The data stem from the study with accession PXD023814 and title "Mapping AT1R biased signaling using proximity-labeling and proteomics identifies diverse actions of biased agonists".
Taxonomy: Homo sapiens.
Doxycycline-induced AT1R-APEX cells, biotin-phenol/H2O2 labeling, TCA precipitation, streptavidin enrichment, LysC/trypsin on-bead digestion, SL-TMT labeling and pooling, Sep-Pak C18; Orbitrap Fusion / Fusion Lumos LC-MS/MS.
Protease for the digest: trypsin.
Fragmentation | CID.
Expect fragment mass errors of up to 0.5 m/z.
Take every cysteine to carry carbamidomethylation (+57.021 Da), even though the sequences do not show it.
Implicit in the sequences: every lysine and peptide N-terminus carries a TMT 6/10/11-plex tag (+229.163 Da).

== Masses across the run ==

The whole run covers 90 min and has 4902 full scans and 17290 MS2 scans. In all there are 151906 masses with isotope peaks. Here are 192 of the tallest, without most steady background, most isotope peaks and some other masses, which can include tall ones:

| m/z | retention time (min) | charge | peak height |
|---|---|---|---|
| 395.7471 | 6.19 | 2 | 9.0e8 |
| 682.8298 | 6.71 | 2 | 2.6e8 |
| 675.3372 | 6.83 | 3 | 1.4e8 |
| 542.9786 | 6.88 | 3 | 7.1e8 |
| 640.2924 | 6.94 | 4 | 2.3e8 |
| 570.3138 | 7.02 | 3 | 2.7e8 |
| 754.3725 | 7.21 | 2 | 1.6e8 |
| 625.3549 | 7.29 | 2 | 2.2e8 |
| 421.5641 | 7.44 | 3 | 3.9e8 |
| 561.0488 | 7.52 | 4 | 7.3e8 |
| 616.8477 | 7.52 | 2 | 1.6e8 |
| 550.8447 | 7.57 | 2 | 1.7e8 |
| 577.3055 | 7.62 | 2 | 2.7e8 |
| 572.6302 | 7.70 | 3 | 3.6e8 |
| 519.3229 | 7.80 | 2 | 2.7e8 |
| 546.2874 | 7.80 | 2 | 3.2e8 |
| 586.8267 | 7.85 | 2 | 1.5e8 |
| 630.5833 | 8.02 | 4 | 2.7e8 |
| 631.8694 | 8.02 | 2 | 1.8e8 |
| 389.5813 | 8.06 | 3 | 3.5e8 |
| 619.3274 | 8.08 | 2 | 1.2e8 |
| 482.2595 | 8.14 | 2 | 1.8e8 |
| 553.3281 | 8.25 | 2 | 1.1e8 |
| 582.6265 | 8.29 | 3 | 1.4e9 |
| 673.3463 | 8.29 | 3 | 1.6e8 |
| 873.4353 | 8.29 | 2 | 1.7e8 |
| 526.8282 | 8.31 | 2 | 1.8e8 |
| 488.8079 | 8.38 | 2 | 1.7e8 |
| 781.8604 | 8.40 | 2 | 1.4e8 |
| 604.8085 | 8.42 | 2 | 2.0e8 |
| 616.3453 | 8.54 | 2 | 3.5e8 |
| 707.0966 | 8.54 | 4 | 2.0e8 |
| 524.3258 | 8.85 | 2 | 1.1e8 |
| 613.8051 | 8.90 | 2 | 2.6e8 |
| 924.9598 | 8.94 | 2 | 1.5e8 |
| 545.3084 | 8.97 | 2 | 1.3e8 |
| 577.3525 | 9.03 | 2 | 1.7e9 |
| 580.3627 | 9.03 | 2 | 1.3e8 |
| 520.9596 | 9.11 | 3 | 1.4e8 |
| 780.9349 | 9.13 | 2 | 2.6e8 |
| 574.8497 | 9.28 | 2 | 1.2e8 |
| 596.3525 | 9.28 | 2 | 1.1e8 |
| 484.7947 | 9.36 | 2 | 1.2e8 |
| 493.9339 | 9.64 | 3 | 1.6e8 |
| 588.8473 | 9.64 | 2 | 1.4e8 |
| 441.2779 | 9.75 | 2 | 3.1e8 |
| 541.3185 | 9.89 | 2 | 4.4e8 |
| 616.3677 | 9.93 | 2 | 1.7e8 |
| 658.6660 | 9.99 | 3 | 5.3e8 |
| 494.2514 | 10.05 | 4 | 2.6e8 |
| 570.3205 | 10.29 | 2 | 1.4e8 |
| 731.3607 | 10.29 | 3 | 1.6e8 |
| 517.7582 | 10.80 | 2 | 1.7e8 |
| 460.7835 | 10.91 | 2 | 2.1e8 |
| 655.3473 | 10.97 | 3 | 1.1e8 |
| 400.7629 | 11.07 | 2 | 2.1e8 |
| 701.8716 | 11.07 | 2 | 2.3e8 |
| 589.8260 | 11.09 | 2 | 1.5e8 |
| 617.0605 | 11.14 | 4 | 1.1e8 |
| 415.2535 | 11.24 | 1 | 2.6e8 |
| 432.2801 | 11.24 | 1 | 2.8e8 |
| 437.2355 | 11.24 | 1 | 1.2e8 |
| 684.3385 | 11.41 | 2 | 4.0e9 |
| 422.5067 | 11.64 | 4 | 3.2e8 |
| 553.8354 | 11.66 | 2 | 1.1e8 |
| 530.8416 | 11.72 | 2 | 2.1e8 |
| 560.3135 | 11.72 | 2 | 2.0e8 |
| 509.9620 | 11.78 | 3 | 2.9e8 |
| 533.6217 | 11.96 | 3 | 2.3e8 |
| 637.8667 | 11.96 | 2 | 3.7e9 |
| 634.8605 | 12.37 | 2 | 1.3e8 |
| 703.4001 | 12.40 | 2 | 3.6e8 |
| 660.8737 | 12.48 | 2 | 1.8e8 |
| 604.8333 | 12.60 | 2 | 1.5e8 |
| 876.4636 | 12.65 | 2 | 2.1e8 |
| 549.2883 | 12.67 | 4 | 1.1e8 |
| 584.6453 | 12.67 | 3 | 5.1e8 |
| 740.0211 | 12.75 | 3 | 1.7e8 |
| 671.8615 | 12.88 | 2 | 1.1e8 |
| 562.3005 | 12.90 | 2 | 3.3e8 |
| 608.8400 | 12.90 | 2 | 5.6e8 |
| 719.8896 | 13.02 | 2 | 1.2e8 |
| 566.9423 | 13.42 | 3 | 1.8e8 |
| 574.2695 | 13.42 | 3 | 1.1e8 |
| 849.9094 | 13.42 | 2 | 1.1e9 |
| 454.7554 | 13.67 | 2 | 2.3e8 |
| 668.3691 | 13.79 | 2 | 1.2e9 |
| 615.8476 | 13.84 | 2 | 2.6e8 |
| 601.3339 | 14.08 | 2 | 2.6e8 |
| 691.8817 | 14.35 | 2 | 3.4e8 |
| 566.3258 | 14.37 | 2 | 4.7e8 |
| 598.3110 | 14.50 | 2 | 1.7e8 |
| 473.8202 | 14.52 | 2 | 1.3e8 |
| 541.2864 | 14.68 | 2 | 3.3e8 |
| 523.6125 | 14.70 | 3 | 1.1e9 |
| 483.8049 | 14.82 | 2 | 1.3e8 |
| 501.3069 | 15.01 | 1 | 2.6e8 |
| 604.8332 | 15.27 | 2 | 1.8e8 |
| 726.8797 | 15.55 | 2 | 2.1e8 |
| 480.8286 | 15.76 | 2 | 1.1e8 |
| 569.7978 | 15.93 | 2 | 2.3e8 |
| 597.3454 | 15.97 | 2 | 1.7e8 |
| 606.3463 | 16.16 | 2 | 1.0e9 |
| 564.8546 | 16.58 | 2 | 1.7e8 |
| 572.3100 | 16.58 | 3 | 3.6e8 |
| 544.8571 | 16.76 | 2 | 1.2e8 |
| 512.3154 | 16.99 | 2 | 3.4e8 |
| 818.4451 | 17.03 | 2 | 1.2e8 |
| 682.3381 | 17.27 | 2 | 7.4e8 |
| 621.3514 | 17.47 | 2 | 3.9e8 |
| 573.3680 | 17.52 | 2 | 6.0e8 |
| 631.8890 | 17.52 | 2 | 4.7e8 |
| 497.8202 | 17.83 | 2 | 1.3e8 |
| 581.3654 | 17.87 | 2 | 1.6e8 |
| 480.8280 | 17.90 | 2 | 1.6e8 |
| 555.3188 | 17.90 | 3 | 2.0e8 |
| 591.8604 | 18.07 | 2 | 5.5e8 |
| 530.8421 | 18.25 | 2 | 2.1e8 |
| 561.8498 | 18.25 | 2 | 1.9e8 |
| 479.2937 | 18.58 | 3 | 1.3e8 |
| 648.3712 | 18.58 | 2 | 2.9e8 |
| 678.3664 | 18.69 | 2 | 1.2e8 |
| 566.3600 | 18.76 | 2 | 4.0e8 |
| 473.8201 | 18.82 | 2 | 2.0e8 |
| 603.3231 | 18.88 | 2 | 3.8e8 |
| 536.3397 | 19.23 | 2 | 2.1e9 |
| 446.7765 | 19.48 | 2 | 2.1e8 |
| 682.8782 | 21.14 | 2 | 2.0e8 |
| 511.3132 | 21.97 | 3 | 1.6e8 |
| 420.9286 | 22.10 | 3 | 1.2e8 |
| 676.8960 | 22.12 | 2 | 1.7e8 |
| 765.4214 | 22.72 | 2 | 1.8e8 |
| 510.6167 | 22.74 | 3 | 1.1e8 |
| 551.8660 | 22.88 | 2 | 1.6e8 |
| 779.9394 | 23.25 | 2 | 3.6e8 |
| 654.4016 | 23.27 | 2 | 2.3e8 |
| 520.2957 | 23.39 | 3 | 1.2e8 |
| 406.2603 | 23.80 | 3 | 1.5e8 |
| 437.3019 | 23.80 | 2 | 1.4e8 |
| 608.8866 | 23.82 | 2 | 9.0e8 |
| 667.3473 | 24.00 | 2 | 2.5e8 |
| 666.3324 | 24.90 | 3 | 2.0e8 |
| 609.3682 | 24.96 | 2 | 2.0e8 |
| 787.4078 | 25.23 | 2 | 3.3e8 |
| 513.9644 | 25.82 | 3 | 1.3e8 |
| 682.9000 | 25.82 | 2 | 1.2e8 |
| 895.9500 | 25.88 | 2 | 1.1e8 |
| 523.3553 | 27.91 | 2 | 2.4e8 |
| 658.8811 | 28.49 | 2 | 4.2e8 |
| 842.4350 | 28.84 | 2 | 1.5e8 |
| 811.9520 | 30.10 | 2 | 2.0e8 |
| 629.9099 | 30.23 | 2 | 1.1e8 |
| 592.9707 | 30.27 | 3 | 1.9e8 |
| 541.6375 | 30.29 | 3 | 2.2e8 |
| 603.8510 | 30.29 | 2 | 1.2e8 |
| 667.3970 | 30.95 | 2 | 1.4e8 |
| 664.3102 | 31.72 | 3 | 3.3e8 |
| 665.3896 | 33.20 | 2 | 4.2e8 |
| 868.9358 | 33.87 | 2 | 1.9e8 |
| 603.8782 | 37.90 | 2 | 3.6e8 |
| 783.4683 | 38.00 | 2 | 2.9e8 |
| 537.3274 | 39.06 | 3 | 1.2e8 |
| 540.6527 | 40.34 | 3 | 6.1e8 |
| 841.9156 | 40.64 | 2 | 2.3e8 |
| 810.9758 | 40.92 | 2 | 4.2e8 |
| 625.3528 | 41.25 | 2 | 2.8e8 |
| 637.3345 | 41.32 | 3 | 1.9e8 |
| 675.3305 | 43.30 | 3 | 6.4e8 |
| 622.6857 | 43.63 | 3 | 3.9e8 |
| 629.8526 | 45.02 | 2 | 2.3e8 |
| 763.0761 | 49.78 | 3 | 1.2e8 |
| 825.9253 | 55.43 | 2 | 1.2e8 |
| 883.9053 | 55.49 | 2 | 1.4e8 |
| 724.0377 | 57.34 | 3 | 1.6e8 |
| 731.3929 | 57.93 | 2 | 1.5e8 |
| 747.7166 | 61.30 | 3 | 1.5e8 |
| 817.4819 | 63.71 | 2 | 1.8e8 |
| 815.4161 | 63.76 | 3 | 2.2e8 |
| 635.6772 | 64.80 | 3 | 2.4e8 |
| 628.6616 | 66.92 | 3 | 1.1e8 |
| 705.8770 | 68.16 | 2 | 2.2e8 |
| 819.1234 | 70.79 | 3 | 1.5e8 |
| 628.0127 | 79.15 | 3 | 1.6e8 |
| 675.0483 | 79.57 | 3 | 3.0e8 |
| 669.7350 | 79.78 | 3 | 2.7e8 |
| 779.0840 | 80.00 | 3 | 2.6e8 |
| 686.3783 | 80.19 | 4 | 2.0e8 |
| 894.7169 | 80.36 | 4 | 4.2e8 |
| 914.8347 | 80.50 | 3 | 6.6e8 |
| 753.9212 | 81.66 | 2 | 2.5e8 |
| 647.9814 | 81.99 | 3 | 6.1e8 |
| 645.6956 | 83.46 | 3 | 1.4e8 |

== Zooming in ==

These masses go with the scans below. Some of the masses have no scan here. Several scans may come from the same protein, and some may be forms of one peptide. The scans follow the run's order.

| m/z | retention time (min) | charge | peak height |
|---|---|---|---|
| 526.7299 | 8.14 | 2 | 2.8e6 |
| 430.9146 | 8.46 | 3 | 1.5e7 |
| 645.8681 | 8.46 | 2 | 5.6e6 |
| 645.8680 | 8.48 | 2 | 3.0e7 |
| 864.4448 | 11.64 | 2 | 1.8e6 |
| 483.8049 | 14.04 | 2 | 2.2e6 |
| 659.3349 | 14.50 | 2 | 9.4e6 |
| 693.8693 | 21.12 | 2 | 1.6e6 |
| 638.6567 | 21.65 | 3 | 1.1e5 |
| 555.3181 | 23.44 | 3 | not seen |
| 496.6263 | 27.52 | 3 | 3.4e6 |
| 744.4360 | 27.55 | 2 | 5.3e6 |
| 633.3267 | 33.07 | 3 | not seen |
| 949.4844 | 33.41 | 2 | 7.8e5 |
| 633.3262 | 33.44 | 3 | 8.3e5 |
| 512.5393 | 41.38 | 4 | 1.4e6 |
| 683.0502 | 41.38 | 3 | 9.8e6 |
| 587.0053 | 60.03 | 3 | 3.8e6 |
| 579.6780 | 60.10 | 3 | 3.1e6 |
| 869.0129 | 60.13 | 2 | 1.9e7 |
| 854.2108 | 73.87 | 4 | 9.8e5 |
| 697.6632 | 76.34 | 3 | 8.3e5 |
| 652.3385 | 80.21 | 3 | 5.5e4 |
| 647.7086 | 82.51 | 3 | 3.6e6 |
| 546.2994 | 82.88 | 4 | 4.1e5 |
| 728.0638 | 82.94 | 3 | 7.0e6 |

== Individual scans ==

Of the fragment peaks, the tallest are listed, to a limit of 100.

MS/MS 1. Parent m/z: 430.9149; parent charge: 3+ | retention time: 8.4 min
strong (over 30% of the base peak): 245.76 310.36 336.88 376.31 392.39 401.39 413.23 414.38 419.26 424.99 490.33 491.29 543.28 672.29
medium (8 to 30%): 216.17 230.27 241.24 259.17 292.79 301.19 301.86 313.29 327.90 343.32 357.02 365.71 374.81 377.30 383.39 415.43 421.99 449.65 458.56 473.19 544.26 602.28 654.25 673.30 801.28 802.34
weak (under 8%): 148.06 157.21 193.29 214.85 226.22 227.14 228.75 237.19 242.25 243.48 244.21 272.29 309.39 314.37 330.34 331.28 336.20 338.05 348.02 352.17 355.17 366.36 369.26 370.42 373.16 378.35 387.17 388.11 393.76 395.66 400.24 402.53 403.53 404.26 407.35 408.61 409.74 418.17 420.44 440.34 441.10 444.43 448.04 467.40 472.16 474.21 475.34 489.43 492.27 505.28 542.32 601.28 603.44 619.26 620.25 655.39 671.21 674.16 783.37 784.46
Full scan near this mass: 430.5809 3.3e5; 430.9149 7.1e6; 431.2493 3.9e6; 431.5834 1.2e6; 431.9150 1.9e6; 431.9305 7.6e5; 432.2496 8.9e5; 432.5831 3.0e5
Call: LAEEENK
Match confidence: 0.99
Runners-up: none in contention
Assignments: y(1) +K (376.31), y(2) +N (490.33), y(2)^2 (245.76), y(3) +E (619.26), y(3)^2 (310.36), y(4)^2 +E (374.81), b(1) +L (343.32), b(3) +AE (543.28), b(4) +E (672.29), b(4)^2 (336.88), b(5) +E (801.28), b(5)^2 (401.39), b(6)^2 +N (458.56), y(2)-NH3 (473.19), y(3)-H2O (601.28), y(3)-NH3 (602.28), b(4)-H2O^2 (327.90), b(5)-H2O^2 (392.39), parent-H2O^3 (424.99), y(1) 13C (377.30), y(2)-NH3 13C (474.21), y(2) 13C (491.29), b(3) 13C (544.26), y(3)-NH3 13C (603.44), b(4) 13C (673.30), b(5) 13C (802.34)

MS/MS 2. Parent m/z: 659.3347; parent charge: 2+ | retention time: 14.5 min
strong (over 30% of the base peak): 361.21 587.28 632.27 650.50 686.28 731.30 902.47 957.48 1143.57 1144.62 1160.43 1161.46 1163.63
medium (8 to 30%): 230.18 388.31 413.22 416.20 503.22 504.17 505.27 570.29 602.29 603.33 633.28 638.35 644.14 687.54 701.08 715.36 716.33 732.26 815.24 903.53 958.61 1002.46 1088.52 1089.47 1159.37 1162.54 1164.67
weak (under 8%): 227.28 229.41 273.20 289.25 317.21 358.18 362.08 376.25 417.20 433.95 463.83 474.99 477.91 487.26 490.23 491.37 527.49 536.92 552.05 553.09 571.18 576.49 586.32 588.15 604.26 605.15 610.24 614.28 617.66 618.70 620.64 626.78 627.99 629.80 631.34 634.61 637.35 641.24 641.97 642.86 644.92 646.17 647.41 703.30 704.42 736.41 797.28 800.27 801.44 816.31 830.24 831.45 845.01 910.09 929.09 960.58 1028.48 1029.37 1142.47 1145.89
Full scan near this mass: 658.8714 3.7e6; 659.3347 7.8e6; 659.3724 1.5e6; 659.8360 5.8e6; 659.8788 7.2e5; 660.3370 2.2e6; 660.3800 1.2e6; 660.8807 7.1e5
Call: WSEVPEADR
Match confidence: 0.99
Runners-up: none in contention
Assignments: y(3) +ADR (361.21), y(4) +E (490.23), y(5) +P (587.28), y(6) +V (686.28), y(7) +E (815.24), y(8) +S (902.47), b(1) +W (416.20), b(2) +S (503.22), b(3) +E (632.27), b(4) +V (731.30), b(6) +PE (957.48), b(7) +A (1028.48), b(8) +D (1143.57), y(5)-NH3 (570.29), y(7)-H2O (797.28), b(3)-H2O (614.28), a(1) (388.31), parent-H2O^2 (650.50), y(3) 13C (362.08), b(1) 13C (417.20), y(5)-NH3 13C (571.18), y(5) 13C (588.15), b(3) 13C (633.28), b(4) 13C (732.26), y(7) 13C (816.31), y(8) 13C (903.53), b(6) 13C (958.61), b(7) 13C (1029.37), b(8) 13C (1144.62)

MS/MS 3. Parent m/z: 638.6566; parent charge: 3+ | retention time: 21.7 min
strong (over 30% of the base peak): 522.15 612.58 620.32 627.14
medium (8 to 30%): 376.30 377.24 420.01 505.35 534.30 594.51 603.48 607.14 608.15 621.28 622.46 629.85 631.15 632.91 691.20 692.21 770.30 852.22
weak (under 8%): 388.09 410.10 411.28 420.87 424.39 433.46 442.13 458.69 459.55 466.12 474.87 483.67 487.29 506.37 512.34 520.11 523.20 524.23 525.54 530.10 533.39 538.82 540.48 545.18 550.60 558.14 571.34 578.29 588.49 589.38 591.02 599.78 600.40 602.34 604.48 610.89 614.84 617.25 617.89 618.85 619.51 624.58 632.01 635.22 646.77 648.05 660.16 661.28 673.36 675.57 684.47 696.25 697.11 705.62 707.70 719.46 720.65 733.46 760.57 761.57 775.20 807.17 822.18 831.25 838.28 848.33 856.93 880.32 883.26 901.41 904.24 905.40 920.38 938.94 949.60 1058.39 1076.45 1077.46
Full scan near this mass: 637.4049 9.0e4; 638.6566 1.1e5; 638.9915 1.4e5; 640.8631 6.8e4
Call: YEIPDTQM(+15.99)ADEK
Match confidence: 0.99
Runners-up: none in contention
Assignments: y(1) +K (376.30), y(2) +E (505.35), y(3) +D (620.32), y(4) +A (691.20), y(5)^2 +M(+15.99) (420.01), y(7)^2 +TQ (534.30), b(2) +YE (522.15), b(7) (1076.45), b(8)^2 +M(+15.99) (612.58), b(11)^2 +ADE (770.30), b(8)-H2O^2 or y(3)-NH3 (603.48), parent-H2O^3 (632.91), y(1) 13C (377.24), y(2) 13C (506.37), b(2) 13C (523.20), y(4) 13C (692.21)

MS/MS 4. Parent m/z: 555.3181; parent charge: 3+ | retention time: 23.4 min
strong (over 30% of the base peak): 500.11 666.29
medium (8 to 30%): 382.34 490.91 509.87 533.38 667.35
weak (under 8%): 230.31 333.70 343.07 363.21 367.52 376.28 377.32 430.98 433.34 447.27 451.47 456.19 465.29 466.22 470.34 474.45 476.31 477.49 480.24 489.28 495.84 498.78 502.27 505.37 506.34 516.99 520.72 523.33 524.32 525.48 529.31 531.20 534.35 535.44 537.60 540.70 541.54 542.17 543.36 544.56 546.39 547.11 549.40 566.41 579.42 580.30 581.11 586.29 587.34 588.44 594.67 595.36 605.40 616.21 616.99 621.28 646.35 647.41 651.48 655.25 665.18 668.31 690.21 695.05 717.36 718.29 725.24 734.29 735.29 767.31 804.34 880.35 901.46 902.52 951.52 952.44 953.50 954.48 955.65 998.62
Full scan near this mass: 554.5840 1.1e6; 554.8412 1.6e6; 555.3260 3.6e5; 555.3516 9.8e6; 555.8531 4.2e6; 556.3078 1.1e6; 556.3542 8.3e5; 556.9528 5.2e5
Call: HLGEPPSALGLSTR
Match confidence: 0.99
Runners-up: none in contention
Assignments: y(3) +STR (363.21), y(4) +L (476.31), y(5) +G (533.38), y(6) +L (646.35), y(7) +A (717.36), y(9) +PS (901.46), y(10)^2 +P (500.11), b(2) +HL (480.24), b(4) +GE (666.29), b(5)^2 +P (382.34), b(7)^2 +PS (474.45), b(8)^2 +A (509.87), b(9)^2 +L (566.41), b(11)^2 +GL (651.48), y(10)-H2O^2 (490.91), y(5) 13C (534.35), y(6) 13C (647.41), b(4) 13C (667.35), y(7) 13C (718.29), y(9) 13C (902.52)

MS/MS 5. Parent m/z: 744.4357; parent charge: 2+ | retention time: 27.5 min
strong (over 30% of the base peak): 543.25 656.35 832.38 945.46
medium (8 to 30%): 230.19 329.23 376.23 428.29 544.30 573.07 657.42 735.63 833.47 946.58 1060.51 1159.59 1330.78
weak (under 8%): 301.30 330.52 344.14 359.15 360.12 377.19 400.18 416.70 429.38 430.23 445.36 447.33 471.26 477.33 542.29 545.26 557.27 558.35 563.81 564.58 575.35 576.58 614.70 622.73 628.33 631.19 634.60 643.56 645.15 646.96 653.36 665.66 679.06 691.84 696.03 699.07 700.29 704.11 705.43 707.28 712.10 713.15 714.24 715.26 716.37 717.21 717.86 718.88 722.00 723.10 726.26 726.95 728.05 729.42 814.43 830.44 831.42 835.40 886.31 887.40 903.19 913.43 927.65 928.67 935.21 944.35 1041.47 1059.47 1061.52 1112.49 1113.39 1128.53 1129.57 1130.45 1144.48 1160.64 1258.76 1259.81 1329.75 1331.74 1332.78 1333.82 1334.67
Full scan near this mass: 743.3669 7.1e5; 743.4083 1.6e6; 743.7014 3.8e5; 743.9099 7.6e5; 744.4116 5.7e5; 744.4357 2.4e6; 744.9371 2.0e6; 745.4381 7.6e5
Call: VVDIPCQAK
Match confidence: 0.99
Runners-up: none in contention
Assignments: y(1) +K (376.23), y(2) +A (447.33), y(3) +Q (575.35), y(5) +PC (832.38), y(6) +I (945.46), y(7) +D (1060.51), y(8) +V (1159.59), b(1) +V (329.23), b(2) +V (428.29), b(3) +D (543.25), b(4) +I (656.35), b(7) +PCQ (1041.47), b(8) +A (1112.49), y(1)-NH3 (359.15), a(1) (301.30), a(4) (628.33), parent-H2O^2 (735.63), y(1) 13C (377.19), b(2) 13C (429.38), b(3) 13C (544.30), b(4) 13C (657.42), y(5) 13C (833.47), y(6) 13C (946.58), y(7) 13C (1061.52), b(8) 13C (1113.39), y(8) 13C (1160.64)

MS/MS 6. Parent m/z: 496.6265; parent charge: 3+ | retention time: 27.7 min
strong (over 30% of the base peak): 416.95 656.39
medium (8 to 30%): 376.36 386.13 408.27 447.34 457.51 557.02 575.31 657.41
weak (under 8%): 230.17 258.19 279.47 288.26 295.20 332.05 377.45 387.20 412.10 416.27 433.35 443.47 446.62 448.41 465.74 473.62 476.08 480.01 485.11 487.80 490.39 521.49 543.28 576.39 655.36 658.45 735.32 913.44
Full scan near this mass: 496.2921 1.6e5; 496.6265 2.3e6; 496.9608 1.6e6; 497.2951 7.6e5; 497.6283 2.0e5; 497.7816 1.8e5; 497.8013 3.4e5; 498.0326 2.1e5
Same neutral mass as scan 5, in a different charge state and at about the same time. Shared peaks include that scan's b(3), b(4), y(1), y(2) and y(3).
Call: VVDIPCQAK
Match confidence: 0.99
Runners-up: none in contention
Assignments: y(1) +K (376.36), y(2) +A (447.34), y(3) +Q (575.31), y(3)^2 (288.26), y(4) +C (735.32), y(5)^2 +P (416.95), b(3) +VVD (543.28), b(4) +I (656.39), b(6) +PC (913.44), b(6)^2 (457.51), b(8)^2 +QA (557.02), y(1) 13C (377.45), y(2) 13C (448.41), y(3) 13C (576.39), b(4) 13C (657.41)

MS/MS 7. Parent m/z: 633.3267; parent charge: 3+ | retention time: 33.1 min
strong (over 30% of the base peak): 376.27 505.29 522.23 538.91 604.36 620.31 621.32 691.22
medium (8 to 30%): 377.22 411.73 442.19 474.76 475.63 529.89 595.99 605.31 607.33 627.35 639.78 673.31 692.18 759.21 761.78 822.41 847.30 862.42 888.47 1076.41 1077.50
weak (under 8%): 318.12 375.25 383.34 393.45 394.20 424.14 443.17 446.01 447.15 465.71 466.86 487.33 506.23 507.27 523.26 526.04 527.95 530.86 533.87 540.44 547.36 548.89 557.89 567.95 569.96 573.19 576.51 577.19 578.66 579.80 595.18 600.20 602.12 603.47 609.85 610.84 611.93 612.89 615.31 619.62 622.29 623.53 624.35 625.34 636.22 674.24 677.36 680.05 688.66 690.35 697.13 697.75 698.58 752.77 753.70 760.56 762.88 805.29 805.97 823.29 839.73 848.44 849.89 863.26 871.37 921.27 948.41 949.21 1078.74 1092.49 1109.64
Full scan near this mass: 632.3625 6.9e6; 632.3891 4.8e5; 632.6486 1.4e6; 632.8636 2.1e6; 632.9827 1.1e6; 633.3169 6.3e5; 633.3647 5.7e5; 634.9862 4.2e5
Compared with scan 3, this peptide measures about 15.99 Da lighter. Recurring here: that scan's b(2), b(7), y(1), y(2), y(3) and y(4). Shifted by that mass, divided by the ion's charge: scan 3's b(8)^2 to 604.36, y(5)^2 to 411.73.
Call: YEIPDTQMADEK
Match confidence: 0.99
Runners-up: none in contention
Assignments: y(1) +K (376.27), y(2) +E (505.29), y(3) +D (620.31), y(4) +A (691.22), y(5) +M (822.41), y(5)^2 (411.73), b(2) +YE (522.23), b(5) +IPD (847.30), b(6) +T (948.41), b(6)^2 (474.76), b(7) +Q (1076.41), b(7)^2 (538.91), b(8)^2 +M (604.36), b(9)^2 +A (639.78), b(11)^2 +DE (761.78), y(4)-H2O (673.31), b(7)-H2O^2 (529.89), a(3) (607.33), parent-H2O^3 (627.35), y(1) 13C (377.22), y(2) 13C (506.23), b(2) 13C (523.26), y(3) 13C (621.32), y(4)-H2O 13C (674.24), y(4) 13C (692.18), b(5) 13C (848.44), b(7) 13C (1077.50)

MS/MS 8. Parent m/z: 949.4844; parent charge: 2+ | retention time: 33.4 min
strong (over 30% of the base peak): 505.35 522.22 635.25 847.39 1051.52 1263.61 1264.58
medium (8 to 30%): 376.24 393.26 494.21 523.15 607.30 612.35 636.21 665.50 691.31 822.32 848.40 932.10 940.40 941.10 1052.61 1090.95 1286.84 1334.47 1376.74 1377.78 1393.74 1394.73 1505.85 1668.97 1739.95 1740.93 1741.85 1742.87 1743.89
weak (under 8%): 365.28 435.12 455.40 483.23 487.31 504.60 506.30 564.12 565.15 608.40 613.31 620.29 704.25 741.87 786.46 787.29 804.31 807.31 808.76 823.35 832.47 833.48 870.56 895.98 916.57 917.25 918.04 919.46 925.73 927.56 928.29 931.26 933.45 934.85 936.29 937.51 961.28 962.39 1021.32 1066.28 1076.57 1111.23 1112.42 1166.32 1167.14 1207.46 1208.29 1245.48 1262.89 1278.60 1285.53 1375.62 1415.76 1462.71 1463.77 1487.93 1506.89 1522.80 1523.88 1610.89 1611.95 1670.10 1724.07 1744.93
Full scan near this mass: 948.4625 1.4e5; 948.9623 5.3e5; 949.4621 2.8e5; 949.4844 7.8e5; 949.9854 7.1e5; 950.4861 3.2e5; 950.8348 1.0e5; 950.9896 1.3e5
Same neutral mass as scan 7, in a different charge state and at about the same time. Shared peaks include scan 7's b(2), b(5), b(7), y(1), y(2), y(3), y(4) and y(5).
Call: YEIPDTQMADEK
Match confidence: 0.99
Runners-up: none in contention
Assignments: y(1) +K (376.24), y(2) +E (505.35), y(3) +D (620.29), y(4) +A (691.31), y(5) +M (822.32), y(7) +TQ (1051.52), y(9) +PD (1263.61), y(10) +I (1376.74), y(11) +E (1505.85), b(1) +Y (393.26), b(2) +E (522.22), b(3) +I (635.25), b(5) +PD (847.39), b(7) +TQ (1076.57), b(8) +M (1207.46), b(9) +A (1278.60), b(10) +D (1393.74), b(11) +E (1522.80), y(2)-H2O (487.31), y(6)-NH3 (933.45), b(10)-H2O (1375.62), a(1) (365.28), a(2) (494.21), a(3) (607.30), parent-H2O^2 (940.40), y(2) 13C (506.30), b(2) 13C (523.15), b(3) 13C (636.21), y(5) 13C (823.35), b(5) 13C (848.40), y(7) 13C (1052.61), b(8) 13C (1208.29), y(9) 13C (1264.58), y(10) 13C (1377.78), b(10) 13C (1394.73), y(11) 13C (1506.89), b(11) 13C (1523.88)

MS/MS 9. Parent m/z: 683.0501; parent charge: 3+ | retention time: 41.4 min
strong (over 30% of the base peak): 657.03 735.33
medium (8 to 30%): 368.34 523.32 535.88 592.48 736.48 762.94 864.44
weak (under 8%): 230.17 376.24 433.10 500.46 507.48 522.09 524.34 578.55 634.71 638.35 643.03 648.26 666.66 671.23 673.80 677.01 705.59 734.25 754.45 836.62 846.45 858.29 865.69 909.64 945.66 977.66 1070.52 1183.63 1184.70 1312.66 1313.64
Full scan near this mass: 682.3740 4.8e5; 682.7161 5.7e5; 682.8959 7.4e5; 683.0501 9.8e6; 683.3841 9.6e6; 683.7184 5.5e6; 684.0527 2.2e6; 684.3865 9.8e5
Call: PRPAFSNALEPDFK
Match confidence: 0.99
Runners-up: none in contention
Assignments: y(1) +K (376.24), y(2) +F (523.32), y(3) +D (638.35), y(4) +P (735.33), y(4)^2 (368.34), y(5) +E (864.44), b(7)^2 (500.46), b(8) +A (1070.52), b(8)^2 (535.88), b(9) +L (1183.63), b(9)^2 (592.48), b(10) +E (1312.66), b(10)^2 (657.03), b(12)^2 +PD (762.94), y(5)-H2O (846.45), parent-H2O^3 (677.01), y(2) 13C (524.34), y(4) 13C (736.48), b(9) 13C (1184.70), b(10) 13C (1313.64)

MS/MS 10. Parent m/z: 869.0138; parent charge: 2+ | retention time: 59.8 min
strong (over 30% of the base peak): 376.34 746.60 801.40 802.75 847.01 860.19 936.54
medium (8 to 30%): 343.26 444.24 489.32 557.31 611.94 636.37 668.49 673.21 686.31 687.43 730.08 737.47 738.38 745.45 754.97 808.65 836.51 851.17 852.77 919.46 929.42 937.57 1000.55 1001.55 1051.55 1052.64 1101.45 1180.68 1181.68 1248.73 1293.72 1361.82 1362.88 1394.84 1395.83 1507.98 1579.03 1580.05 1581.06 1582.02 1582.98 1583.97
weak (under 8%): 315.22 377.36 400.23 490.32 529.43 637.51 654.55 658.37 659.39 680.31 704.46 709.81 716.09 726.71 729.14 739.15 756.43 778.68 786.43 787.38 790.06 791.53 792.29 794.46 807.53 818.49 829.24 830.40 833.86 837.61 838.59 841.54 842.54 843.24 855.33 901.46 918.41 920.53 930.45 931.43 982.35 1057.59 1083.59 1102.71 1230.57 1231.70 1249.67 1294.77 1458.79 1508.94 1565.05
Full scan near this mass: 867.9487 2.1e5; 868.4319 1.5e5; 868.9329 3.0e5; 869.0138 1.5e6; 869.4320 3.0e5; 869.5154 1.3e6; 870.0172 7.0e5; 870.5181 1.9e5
Call: LTLEDQATFIK
Match confidence: 0.99
Runners-up: none in contention
Assignments: y(1) +K (376.34), y(2) +I (489.32), y(3) +F (636.37), y(4) +T (737.47), y(5) +A (808.65), y(6) +Q (936.54), y(7) +D (1051.55), y(8) +E (1180.68), y(9) +L (1293.72), y(10) +T (1394.84), b(1) +L (343.26), b(2) +T (444.24), b(3) +L (557.31), b(4) +E (686.31), b(5) +D (801.40), b(6) +Q (929.42), b(7) +A (1000.55), b(8) +T (1101.45), b(9) +F (1248.73), b(10) +I (1361.82), y(5)-NH3 (791.53), b(4)-H2O (668.49), b(8)-H2O (1083.59), b(9)-H2O (1230.57), b(9)-NH3 (1231.70), a(1) (315.22), a(3) (529.43), a(4) (658.37), parent-H2O^2 (860.19), y(1) 13C (377.36), y(2) 13C (490.32), y(3) 13C (637.51), b(4) 13C (687.43), y(4) 13C (738.38), b(6) 13C (930.45), y(6) 13C (937.57), b(7) 13C (1001.55), y(7) 13C (1052.64), y(8) 13C (1181.68), b(9) 13C (1249.67), y(9) 13C (1294.77), b(10) 13C (1362.88), y(10) 13C (1395.83)

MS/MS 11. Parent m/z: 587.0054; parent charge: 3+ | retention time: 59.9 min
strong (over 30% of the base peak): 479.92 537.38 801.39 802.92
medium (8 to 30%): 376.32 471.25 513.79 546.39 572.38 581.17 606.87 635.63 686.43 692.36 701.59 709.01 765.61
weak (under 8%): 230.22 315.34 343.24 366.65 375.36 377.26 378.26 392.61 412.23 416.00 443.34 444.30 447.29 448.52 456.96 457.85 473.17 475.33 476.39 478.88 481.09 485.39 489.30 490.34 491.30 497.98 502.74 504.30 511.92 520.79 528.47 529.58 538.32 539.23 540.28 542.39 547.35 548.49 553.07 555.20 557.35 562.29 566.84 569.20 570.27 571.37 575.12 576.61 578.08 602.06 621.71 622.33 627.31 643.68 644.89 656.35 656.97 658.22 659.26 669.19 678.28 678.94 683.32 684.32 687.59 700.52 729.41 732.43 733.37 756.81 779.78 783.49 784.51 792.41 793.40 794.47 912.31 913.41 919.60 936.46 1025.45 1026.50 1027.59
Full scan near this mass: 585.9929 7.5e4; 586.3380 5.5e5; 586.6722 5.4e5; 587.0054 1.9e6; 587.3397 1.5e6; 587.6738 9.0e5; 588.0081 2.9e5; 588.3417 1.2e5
Relative to scan 10, the neutral mass is about 21.98 Da heavier. The peaks in common include that scan's b(1), b(2), b(3), b(4), y(1) and y(2).
Call: LTLEDQATFIK with a sodium ion in place of a proton (+21.982 Da); the site is not settled
Match confidence: 0.90
Runners-up: none in contention
Assignments: y(1) +K (376.32), y(2) +I (489.30), y(7)^2 (537.38), y(10)^2 +TLE (709.01), b(1) +L (343.24), b(2) +T (444.30), b(3) +L (557.35), b(4) +E (686.43), b(6)^2 +D(+21.98)Q (476.39), b(8)^2 +AT (562.29), b(9)^2 +F (635.63), b(10)^2 +I (692.36), y(2)-H2O (471.25), parent-H2O^3 (581.17), y(1) 13C (377.26), b(4) 13C (687.59)

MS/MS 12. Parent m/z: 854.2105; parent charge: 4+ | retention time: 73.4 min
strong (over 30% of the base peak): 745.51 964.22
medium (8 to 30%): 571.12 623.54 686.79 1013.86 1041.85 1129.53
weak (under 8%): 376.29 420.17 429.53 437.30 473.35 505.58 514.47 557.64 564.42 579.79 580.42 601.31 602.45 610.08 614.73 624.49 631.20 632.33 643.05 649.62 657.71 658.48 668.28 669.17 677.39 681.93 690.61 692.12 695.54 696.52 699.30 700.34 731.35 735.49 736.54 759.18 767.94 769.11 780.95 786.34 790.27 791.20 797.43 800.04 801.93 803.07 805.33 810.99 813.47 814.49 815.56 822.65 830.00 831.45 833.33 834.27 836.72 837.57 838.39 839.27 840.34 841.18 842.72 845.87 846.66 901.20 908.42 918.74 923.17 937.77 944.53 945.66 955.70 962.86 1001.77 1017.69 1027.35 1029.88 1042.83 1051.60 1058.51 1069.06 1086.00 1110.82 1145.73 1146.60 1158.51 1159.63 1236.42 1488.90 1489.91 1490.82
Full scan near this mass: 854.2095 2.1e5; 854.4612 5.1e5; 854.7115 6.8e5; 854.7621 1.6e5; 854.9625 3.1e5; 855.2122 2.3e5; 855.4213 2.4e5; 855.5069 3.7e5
Call: GQGQVSASTISSGVPPELPGPPTNLGISNIGPR
Match confidence: 0.90
Runners-up: none in contention
Assignments: y(8) (813.47), y(15) (1489.91), y(15)^2 (745.51), y(16)^2 +L (801.93), y(21)^2 (1041.85), b(5) (699.30), b(11)^2 (623.54), b(14) +SGV (1488.90), y(11)^2 or b(10)-H2O^2 (571.12), y(8) 13C (814.49), y(15) 13C (1490.82)

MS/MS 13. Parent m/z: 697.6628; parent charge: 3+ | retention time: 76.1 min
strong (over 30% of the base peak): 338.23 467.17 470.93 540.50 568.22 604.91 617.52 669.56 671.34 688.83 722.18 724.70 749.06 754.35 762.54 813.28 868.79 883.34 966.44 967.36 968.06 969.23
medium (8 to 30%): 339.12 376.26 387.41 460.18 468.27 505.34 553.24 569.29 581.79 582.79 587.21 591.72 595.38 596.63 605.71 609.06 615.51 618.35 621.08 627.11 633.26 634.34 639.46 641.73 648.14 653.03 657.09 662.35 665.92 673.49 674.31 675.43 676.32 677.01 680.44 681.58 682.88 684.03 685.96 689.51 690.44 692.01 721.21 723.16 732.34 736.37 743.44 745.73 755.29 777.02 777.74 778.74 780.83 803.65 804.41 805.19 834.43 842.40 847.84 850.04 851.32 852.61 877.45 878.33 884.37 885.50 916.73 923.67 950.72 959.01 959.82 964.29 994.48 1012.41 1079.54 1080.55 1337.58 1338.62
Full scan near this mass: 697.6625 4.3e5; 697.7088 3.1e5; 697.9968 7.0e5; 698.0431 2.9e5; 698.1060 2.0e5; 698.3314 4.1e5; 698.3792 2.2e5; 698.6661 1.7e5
Call: DYTIEDLEEWTEYR
Match confidence: 0.99
Runners-up: none in contention
Assignments: y(2) +YR (338.23), y(3) +E (467.17), y(4) +T (568.22), y(5) +W (754.35), y(6) +E (883.34), y(7) +E (1012.41), b(5) (851.32), b(6) +D (966.44), b(7) +L (1079.54), b(7)^2 (540.50), b(8)^2 +E (604.91), b(9) +E (1337.58), b(9)^2 (669.56), b(10)^2 +W (762.54), b(11)^2 +T (813.28), b(12)^2 +E (877.45), b(13)^2 +Y (959.01), y(3) 13C (468.27), y(4) 13C (569.29), y(5) 13C (755.29), y(6) 13C (884.37), b(7) 13C (1080.55), b(9) 13C (1338.62)

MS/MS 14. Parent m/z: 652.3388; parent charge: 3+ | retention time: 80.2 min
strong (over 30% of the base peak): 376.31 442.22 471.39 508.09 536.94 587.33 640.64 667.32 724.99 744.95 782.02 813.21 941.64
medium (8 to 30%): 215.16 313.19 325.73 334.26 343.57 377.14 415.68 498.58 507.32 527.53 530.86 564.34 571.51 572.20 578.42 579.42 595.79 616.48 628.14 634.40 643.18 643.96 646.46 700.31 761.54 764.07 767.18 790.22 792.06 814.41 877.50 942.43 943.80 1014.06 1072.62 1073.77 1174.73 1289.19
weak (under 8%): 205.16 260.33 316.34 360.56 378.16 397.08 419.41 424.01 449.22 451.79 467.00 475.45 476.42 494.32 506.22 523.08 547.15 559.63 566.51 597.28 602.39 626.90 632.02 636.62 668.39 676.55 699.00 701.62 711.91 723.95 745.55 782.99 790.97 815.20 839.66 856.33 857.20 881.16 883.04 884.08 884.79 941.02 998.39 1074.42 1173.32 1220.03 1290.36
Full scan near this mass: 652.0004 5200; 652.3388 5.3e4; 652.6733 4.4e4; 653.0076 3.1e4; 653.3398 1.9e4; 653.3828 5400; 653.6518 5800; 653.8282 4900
Call: LEDIIQMTDCMK
Match confidence: 0.99
Runners-up: none in contention
Assignments: y(1) +K (376.31), y(2) +M (507.32), y(3) +C (667.32), y(3)^2 (334.26), y(5)^2 +TD (442.22), y(6)^2 +M (508.09), y(7)^2 +Q (572.20), y(8)^2 +I (628.14), b(4) (700.31), b(6) +IQ (941.64), b(6)^2 (471.39), b(7) +M (1072.62), b(7)^2 (536.94), b(10)^2 +TDC (724.99), b(11)^2 +M (790.22), b(8)-H2O^2 (578.42), b(3) or b(8)^2 (587.33), parent-H2O^3 (646.46), y(1) 13C (377.14), y(3) 13C (668.39), b(7) 13C (1073.77)

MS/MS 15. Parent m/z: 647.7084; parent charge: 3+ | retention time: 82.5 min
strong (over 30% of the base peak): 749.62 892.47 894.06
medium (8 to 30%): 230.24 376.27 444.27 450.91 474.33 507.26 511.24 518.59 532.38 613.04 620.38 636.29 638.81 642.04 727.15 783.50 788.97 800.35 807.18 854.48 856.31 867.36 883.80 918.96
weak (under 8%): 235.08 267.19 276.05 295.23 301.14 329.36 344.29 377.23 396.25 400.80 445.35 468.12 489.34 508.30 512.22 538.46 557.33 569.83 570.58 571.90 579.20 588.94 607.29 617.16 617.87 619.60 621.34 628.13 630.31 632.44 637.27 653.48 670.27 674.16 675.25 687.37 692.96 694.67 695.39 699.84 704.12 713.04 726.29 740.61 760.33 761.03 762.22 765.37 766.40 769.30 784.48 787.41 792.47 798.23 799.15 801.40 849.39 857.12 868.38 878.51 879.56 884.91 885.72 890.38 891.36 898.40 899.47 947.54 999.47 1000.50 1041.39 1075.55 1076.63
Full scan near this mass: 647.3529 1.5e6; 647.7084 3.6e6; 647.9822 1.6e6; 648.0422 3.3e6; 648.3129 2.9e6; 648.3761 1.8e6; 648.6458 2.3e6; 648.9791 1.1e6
Call: VDLLNQEIEFLK plus a sodium ion in place of a proton (+21.982 Da), site not determined
Match confidence: 0.90
Runners-up: none in contention
Assignments: y(1) +K (376.27), y(2) +L (489.34), y(4) +E(+21.98)F (787.41), y(5)^2 +I (450.91), y(10)^2 (749.62), y(11)^2 +D (807.18), b(1) +V (329.36), b(2) +D (444.27), b(3) +L (557.33), b(10)^2 (727.15), b(11)^2 +L (783.50), y(3) or y(8)^2 (636.29), parent-H2O^3 (642.04), y(1) 13C (377.23), b(2) 13C (445.35)

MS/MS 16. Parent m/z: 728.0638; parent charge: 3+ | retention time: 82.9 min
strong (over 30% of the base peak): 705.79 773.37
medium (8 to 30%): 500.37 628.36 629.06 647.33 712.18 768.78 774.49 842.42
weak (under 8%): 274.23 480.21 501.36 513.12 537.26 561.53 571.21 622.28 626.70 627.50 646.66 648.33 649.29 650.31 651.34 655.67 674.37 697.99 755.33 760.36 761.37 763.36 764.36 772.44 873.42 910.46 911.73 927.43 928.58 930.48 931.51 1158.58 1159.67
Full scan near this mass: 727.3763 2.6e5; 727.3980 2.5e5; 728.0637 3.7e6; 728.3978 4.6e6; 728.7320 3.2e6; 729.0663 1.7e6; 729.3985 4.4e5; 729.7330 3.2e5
Call: TLDDVPGPPMGILFPEVR
Match confidence: 0.99
Runners-up: none in contention
Assignments: y(4) (500.37), y(5) +F (647.33), y(6) +L (760.36), y(7) +I (873.42), y(8) +G (930.48), y(10) +PM (1158.58), y(11)^2 +P (628.36), y(13)^2 +PG (705.79), b(4) (674.37), b(5) +V (773.37), b(7) +PG (927.43), b(9)^2 +PP (561.53), b(12)^2 +MGI (712.18), b(13)^2 +L (768.78), b(7)-NH3 (910.46), a(6) or b(14)^2 (842.42), y(4) 13C (501.36), y(5) 13C (648.33), y(6) 13C (761.37), b(5) 13C (774.49), y(8) 13C (931.51), y(10) 13C (1159.67)

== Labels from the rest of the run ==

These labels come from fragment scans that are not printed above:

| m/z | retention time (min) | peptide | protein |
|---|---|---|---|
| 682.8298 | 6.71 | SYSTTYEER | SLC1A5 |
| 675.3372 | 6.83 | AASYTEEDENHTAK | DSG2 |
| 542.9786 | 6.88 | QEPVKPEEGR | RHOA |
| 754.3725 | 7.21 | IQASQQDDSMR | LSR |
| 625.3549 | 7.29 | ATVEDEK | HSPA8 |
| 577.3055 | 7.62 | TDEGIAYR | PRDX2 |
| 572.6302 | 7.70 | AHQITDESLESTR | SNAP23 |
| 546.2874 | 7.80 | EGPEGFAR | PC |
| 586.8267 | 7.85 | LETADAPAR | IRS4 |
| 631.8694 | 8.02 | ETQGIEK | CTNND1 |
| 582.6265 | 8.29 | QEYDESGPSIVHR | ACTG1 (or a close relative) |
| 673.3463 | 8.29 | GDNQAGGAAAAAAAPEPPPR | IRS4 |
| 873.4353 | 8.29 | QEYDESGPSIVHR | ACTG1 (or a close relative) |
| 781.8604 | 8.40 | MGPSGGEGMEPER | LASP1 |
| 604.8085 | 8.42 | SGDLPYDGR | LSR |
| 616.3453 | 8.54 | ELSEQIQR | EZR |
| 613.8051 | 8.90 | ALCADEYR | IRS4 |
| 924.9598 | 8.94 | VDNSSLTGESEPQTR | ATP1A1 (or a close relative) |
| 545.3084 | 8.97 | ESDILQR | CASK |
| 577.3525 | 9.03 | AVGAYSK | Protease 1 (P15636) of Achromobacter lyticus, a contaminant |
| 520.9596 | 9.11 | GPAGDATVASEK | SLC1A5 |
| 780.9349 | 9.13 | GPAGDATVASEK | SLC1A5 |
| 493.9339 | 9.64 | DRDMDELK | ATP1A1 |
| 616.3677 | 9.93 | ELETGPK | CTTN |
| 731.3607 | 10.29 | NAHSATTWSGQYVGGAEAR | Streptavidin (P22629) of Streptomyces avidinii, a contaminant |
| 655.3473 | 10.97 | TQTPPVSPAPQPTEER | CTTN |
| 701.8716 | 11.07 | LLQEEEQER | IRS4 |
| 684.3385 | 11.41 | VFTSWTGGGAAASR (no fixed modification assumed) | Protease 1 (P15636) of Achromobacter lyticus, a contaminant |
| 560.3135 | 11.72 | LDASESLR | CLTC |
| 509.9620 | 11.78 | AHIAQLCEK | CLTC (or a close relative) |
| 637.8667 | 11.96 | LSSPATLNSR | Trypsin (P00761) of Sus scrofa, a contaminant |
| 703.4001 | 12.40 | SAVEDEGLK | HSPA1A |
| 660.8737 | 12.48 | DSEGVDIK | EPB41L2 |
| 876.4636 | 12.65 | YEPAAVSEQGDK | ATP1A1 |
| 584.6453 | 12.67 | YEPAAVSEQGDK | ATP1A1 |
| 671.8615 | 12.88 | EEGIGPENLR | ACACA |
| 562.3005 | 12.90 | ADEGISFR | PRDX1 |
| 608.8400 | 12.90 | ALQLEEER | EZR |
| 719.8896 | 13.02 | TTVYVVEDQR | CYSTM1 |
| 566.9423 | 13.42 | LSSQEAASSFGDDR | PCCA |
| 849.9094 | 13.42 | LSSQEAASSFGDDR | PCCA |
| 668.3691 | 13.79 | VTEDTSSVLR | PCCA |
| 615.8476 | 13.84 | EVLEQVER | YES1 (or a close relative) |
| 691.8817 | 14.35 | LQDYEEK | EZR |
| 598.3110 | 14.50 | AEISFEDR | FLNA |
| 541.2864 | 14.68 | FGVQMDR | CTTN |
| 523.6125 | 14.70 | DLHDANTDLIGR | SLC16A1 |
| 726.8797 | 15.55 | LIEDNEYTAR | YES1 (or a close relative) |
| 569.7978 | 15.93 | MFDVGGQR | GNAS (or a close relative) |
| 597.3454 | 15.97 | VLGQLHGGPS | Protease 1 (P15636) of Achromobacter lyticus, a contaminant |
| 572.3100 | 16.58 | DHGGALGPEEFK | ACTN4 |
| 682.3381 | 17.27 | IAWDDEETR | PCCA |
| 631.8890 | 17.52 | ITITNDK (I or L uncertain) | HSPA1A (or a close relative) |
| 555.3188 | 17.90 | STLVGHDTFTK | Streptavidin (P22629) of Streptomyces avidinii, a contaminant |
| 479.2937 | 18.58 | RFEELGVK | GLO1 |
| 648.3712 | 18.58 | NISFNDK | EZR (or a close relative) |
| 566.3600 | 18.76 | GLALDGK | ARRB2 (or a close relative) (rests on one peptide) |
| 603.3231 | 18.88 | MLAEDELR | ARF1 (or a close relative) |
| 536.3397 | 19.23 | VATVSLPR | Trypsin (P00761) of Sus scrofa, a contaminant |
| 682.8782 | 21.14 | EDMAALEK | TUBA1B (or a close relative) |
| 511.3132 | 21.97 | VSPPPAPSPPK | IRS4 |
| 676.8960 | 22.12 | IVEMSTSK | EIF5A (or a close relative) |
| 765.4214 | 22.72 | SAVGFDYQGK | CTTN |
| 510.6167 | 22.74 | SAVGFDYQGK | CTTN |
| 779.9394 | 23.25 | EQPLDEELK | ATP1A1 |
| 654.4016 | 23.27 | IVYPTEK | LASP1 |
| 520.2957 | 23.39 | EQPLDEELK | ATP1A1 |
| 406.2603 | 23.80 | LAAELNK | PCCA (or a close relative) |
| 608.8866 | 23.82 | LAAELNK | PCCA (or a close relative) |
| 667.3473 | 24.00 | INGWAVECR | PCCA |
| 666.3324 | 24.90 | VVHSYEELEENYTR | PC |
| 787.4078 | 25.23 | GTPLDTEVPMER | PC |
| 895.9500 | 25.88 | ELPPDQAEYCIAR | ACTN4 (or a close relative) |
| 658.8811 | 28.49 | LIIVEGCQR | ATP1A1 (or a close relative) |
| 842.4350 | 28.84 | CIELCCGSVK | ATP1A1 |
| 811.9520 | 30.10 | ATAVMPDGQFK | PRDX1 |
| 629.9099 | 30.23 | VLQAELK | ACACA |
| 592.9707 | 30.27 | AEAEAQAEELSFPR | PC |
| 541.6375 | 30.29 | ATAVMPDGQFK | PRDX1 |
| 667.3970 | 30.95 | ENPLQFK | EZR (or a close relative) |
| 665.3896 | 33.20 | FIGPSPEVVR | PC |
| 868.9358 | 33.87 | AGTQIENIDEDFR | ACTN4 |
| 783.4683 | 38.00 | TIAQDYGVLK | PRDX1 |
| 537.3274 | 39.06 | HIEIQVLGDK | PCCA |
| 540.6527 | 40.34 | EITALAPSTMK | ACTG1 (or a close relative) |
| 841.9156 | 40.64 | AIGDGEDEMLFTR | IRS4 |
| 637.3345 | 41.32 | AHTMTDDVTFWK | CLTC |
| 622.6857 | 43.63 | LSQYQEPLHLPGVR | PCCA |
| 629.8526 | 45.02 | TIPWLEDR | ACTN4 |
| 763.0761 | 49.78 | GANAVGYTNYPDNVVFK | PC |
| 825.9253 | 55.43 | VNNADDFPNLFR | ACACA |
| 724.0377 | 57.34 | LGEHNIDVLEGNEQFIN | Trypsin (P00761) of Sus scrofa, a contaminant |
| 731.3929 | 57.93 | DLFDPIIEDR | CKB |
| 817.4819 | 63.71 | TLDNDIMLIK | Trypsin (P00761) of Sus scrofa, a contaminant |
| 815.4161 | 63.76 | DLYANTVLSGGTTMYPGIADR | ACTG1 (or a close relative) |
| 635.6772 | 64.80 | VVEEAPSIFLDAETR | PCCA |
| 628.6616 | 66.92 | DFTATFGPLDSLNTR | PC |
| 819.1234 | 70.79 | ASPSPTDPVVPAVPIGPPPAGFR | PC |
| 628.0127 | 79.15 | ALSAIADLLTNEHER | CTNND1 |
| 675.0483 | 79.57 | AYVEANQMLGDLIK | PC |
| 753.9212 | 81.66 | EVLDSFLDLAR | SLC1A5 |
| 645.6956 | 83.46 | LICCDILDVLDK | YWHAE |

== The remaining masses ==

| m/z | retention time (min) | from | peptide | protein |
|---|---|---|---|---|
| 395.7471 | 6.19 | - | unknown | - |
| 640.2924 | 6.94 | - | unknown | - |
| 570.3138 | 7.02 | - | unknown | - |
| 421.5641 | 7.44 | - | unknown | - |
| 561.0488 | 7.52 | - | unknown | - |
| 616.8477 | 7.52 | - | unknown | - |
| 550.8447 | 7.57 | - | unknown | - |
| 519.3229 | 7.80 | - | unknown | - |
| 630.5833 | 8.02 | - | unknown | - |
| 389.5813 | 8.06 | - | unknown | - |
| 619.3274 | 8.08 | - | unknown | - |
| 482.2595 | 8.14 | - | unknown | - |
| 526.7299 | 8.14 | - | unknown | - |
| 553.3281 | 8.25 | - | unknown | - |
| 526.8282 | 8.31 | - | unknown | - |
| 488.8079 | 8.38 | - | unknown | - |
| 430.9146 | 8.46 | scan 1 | LAEEENK | FKBP4 |
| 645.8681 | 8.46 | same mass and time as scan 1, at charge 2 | LAEEENK | FKBP4 |
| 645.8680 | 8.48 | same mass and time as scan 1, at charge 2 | LAEEENK | FKBP4 |
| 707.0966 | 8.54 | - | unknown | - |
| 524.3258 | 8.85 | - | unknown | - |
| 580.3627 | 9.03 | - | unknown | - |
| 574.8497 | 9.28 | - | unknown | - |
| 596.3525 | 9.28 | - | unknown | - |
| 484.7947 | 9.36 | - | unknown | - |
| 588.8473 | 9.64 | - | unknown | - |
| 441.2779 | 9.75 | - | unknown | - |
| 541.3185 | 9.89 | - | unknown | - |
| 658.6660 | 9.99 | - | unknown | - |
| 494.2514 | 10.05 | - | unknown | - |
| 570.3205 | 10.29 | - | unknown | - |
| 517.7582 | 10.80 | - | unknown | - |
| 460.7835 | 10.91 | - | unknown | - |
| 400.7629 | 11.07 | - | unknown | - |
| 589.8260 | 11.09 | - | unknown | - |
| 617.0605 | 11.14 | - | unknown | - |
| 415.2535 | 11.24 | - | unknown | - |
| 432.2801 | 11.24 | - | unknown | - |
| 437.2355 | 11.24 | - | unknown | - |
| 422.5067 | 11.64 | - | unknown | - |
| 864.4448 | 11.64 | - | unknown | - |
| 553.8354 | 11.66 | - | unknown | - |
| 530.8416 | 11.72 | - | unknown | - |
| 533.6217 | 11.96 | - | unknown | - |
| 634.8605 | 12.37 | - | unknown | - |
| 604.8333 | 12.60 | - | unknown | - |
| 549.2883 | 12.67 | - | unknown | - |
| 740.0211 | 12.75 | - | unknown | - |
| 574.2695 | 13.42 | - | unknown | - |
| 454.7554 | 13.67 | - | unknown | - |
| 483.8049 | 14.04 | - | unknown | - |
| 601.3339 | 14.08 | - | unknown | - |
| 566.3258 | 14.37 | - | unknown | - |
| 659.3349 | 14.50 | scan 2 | WSEVPEADR | SDK2 |
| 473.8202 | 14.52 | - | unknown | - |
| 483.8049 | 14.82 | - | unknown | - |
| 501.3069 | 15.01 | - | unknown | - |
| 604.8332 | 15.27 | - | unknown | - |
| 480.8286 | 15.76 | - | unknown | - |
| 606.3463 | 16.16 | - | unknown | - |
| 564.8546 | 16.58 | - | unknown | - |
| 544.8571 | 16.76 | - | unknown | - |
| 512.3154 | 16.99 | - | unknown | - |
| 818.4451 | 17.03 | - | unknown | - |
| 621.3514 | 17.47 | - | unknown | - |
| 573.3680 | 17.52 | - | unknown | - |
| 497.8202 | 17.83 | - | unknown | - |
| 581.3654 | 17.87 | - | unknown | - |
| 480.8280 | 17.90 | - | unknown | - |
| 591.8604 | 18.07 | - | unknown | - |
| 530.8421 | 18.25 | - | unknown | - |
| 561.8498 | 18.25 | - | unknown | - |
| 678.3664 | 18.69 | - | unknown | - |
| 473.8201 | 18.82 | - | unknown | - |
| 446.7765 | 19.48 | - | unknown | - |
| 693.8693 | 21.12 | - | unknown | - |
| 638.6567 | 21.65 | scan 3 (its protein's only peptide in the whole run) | YEIPDTQM(+15.99)ADEK | ASIC1 (rests on one peptide) |
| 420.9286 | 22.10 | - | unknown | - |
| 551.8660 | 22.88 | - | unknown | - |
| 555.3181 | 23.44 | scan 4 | HLGEPPSALGLSTR | TMEM94 |
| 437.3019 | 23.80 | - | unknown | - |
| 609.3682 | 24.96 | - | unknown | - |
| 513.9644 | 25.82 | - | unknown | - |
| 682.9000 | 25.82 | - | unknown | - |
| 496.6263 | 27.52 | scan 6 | VVDIPCQAK | SDK2 |
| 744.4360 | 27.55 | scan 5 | VVDIPCQAK | SDK2 |
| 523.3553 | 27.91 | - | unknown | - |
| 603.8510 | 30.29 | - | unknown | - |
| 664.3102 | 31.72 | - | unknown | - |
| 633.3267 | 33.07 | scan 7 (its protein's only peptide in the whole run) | YEIPDTQMADEK | ASIC1 (rests on one peptide) |
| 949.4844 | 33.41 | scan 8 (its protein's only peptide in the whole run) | YEIPDTQMADEK | ASIC1 (rests on one peptide) |
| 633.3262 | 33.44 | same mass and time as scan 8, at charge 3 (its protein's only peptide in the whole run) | YEIPDTQMADEK | ASIC1 (rests on one peptide) |
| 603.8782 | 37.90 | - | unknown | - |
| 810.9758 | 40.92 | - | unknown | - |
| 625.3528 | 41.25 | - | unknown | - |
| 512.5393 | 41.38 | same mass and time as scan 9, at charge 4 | PRPAFSNALEPDFK | DAG1 |
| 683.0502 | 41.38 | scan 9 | PRPAFSNALEPDFK | DAG1 |
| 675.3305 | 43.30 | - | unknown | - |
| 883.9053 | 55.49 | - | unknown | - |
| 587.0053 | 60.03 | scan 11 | LTLEDQATFIK with a sodium ion in place of a proton (+21.982 Da); the site is not settled | DAG1 |
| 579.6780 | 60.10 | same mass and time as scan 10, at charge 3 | LTLEDQATFIK | DAG1 |
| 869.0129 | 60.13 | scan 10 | LTLEDQATFIK | DAG1 |
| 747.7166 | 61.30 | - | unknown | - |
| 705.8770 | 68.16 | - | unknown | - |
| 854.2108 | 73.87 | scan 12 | GQGQVSASTISSGVPPELPGPPTNLGISNIGPR | SDK2 |
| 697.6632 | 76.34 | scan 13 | DYTIEDLEEWTEYR | SDK2 |
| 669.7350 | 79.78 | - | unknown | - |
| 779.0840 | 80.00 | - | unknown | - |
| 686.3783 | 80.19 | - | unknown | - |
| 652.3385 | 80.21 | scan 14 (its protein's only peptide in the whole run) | LEDIIQMTDCMK | RASGRF2 (rests on one peptide) |
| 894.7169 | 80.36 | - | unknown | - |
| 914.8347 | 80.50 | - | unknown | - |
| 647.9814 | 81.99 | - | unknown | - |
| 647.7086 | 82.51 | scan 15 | VDLLNQEIEFLK, carrying a sodium ion in place of a proton (+21.982 Da) at an undetermined site | KRT2 (or a close relative), a contaminant |
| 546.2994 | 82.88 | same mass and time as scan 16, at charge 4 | TLDDVPGPPMGILFPEVR | SDK2 |
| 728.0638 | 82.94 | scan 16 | TLDDVPGPPMGILFPEVR | SDK2 |

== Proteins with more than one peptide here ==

- Scans 2, 5, 6, 12, 13 and 16: 5 peptides of Protein sidekick-2 (SDK2, Q58EX2). These scans cover residues 325-333, 975-1007, 1159-1172, 1220-1228 and 1296-1313 of its 2172 residues.
- Scans 9, 10 and 11: 2 peptides of Dystroglycan 1 (DAG1, Q14118). These scans cover residues 688-701 and 783-793 of its 895 residues.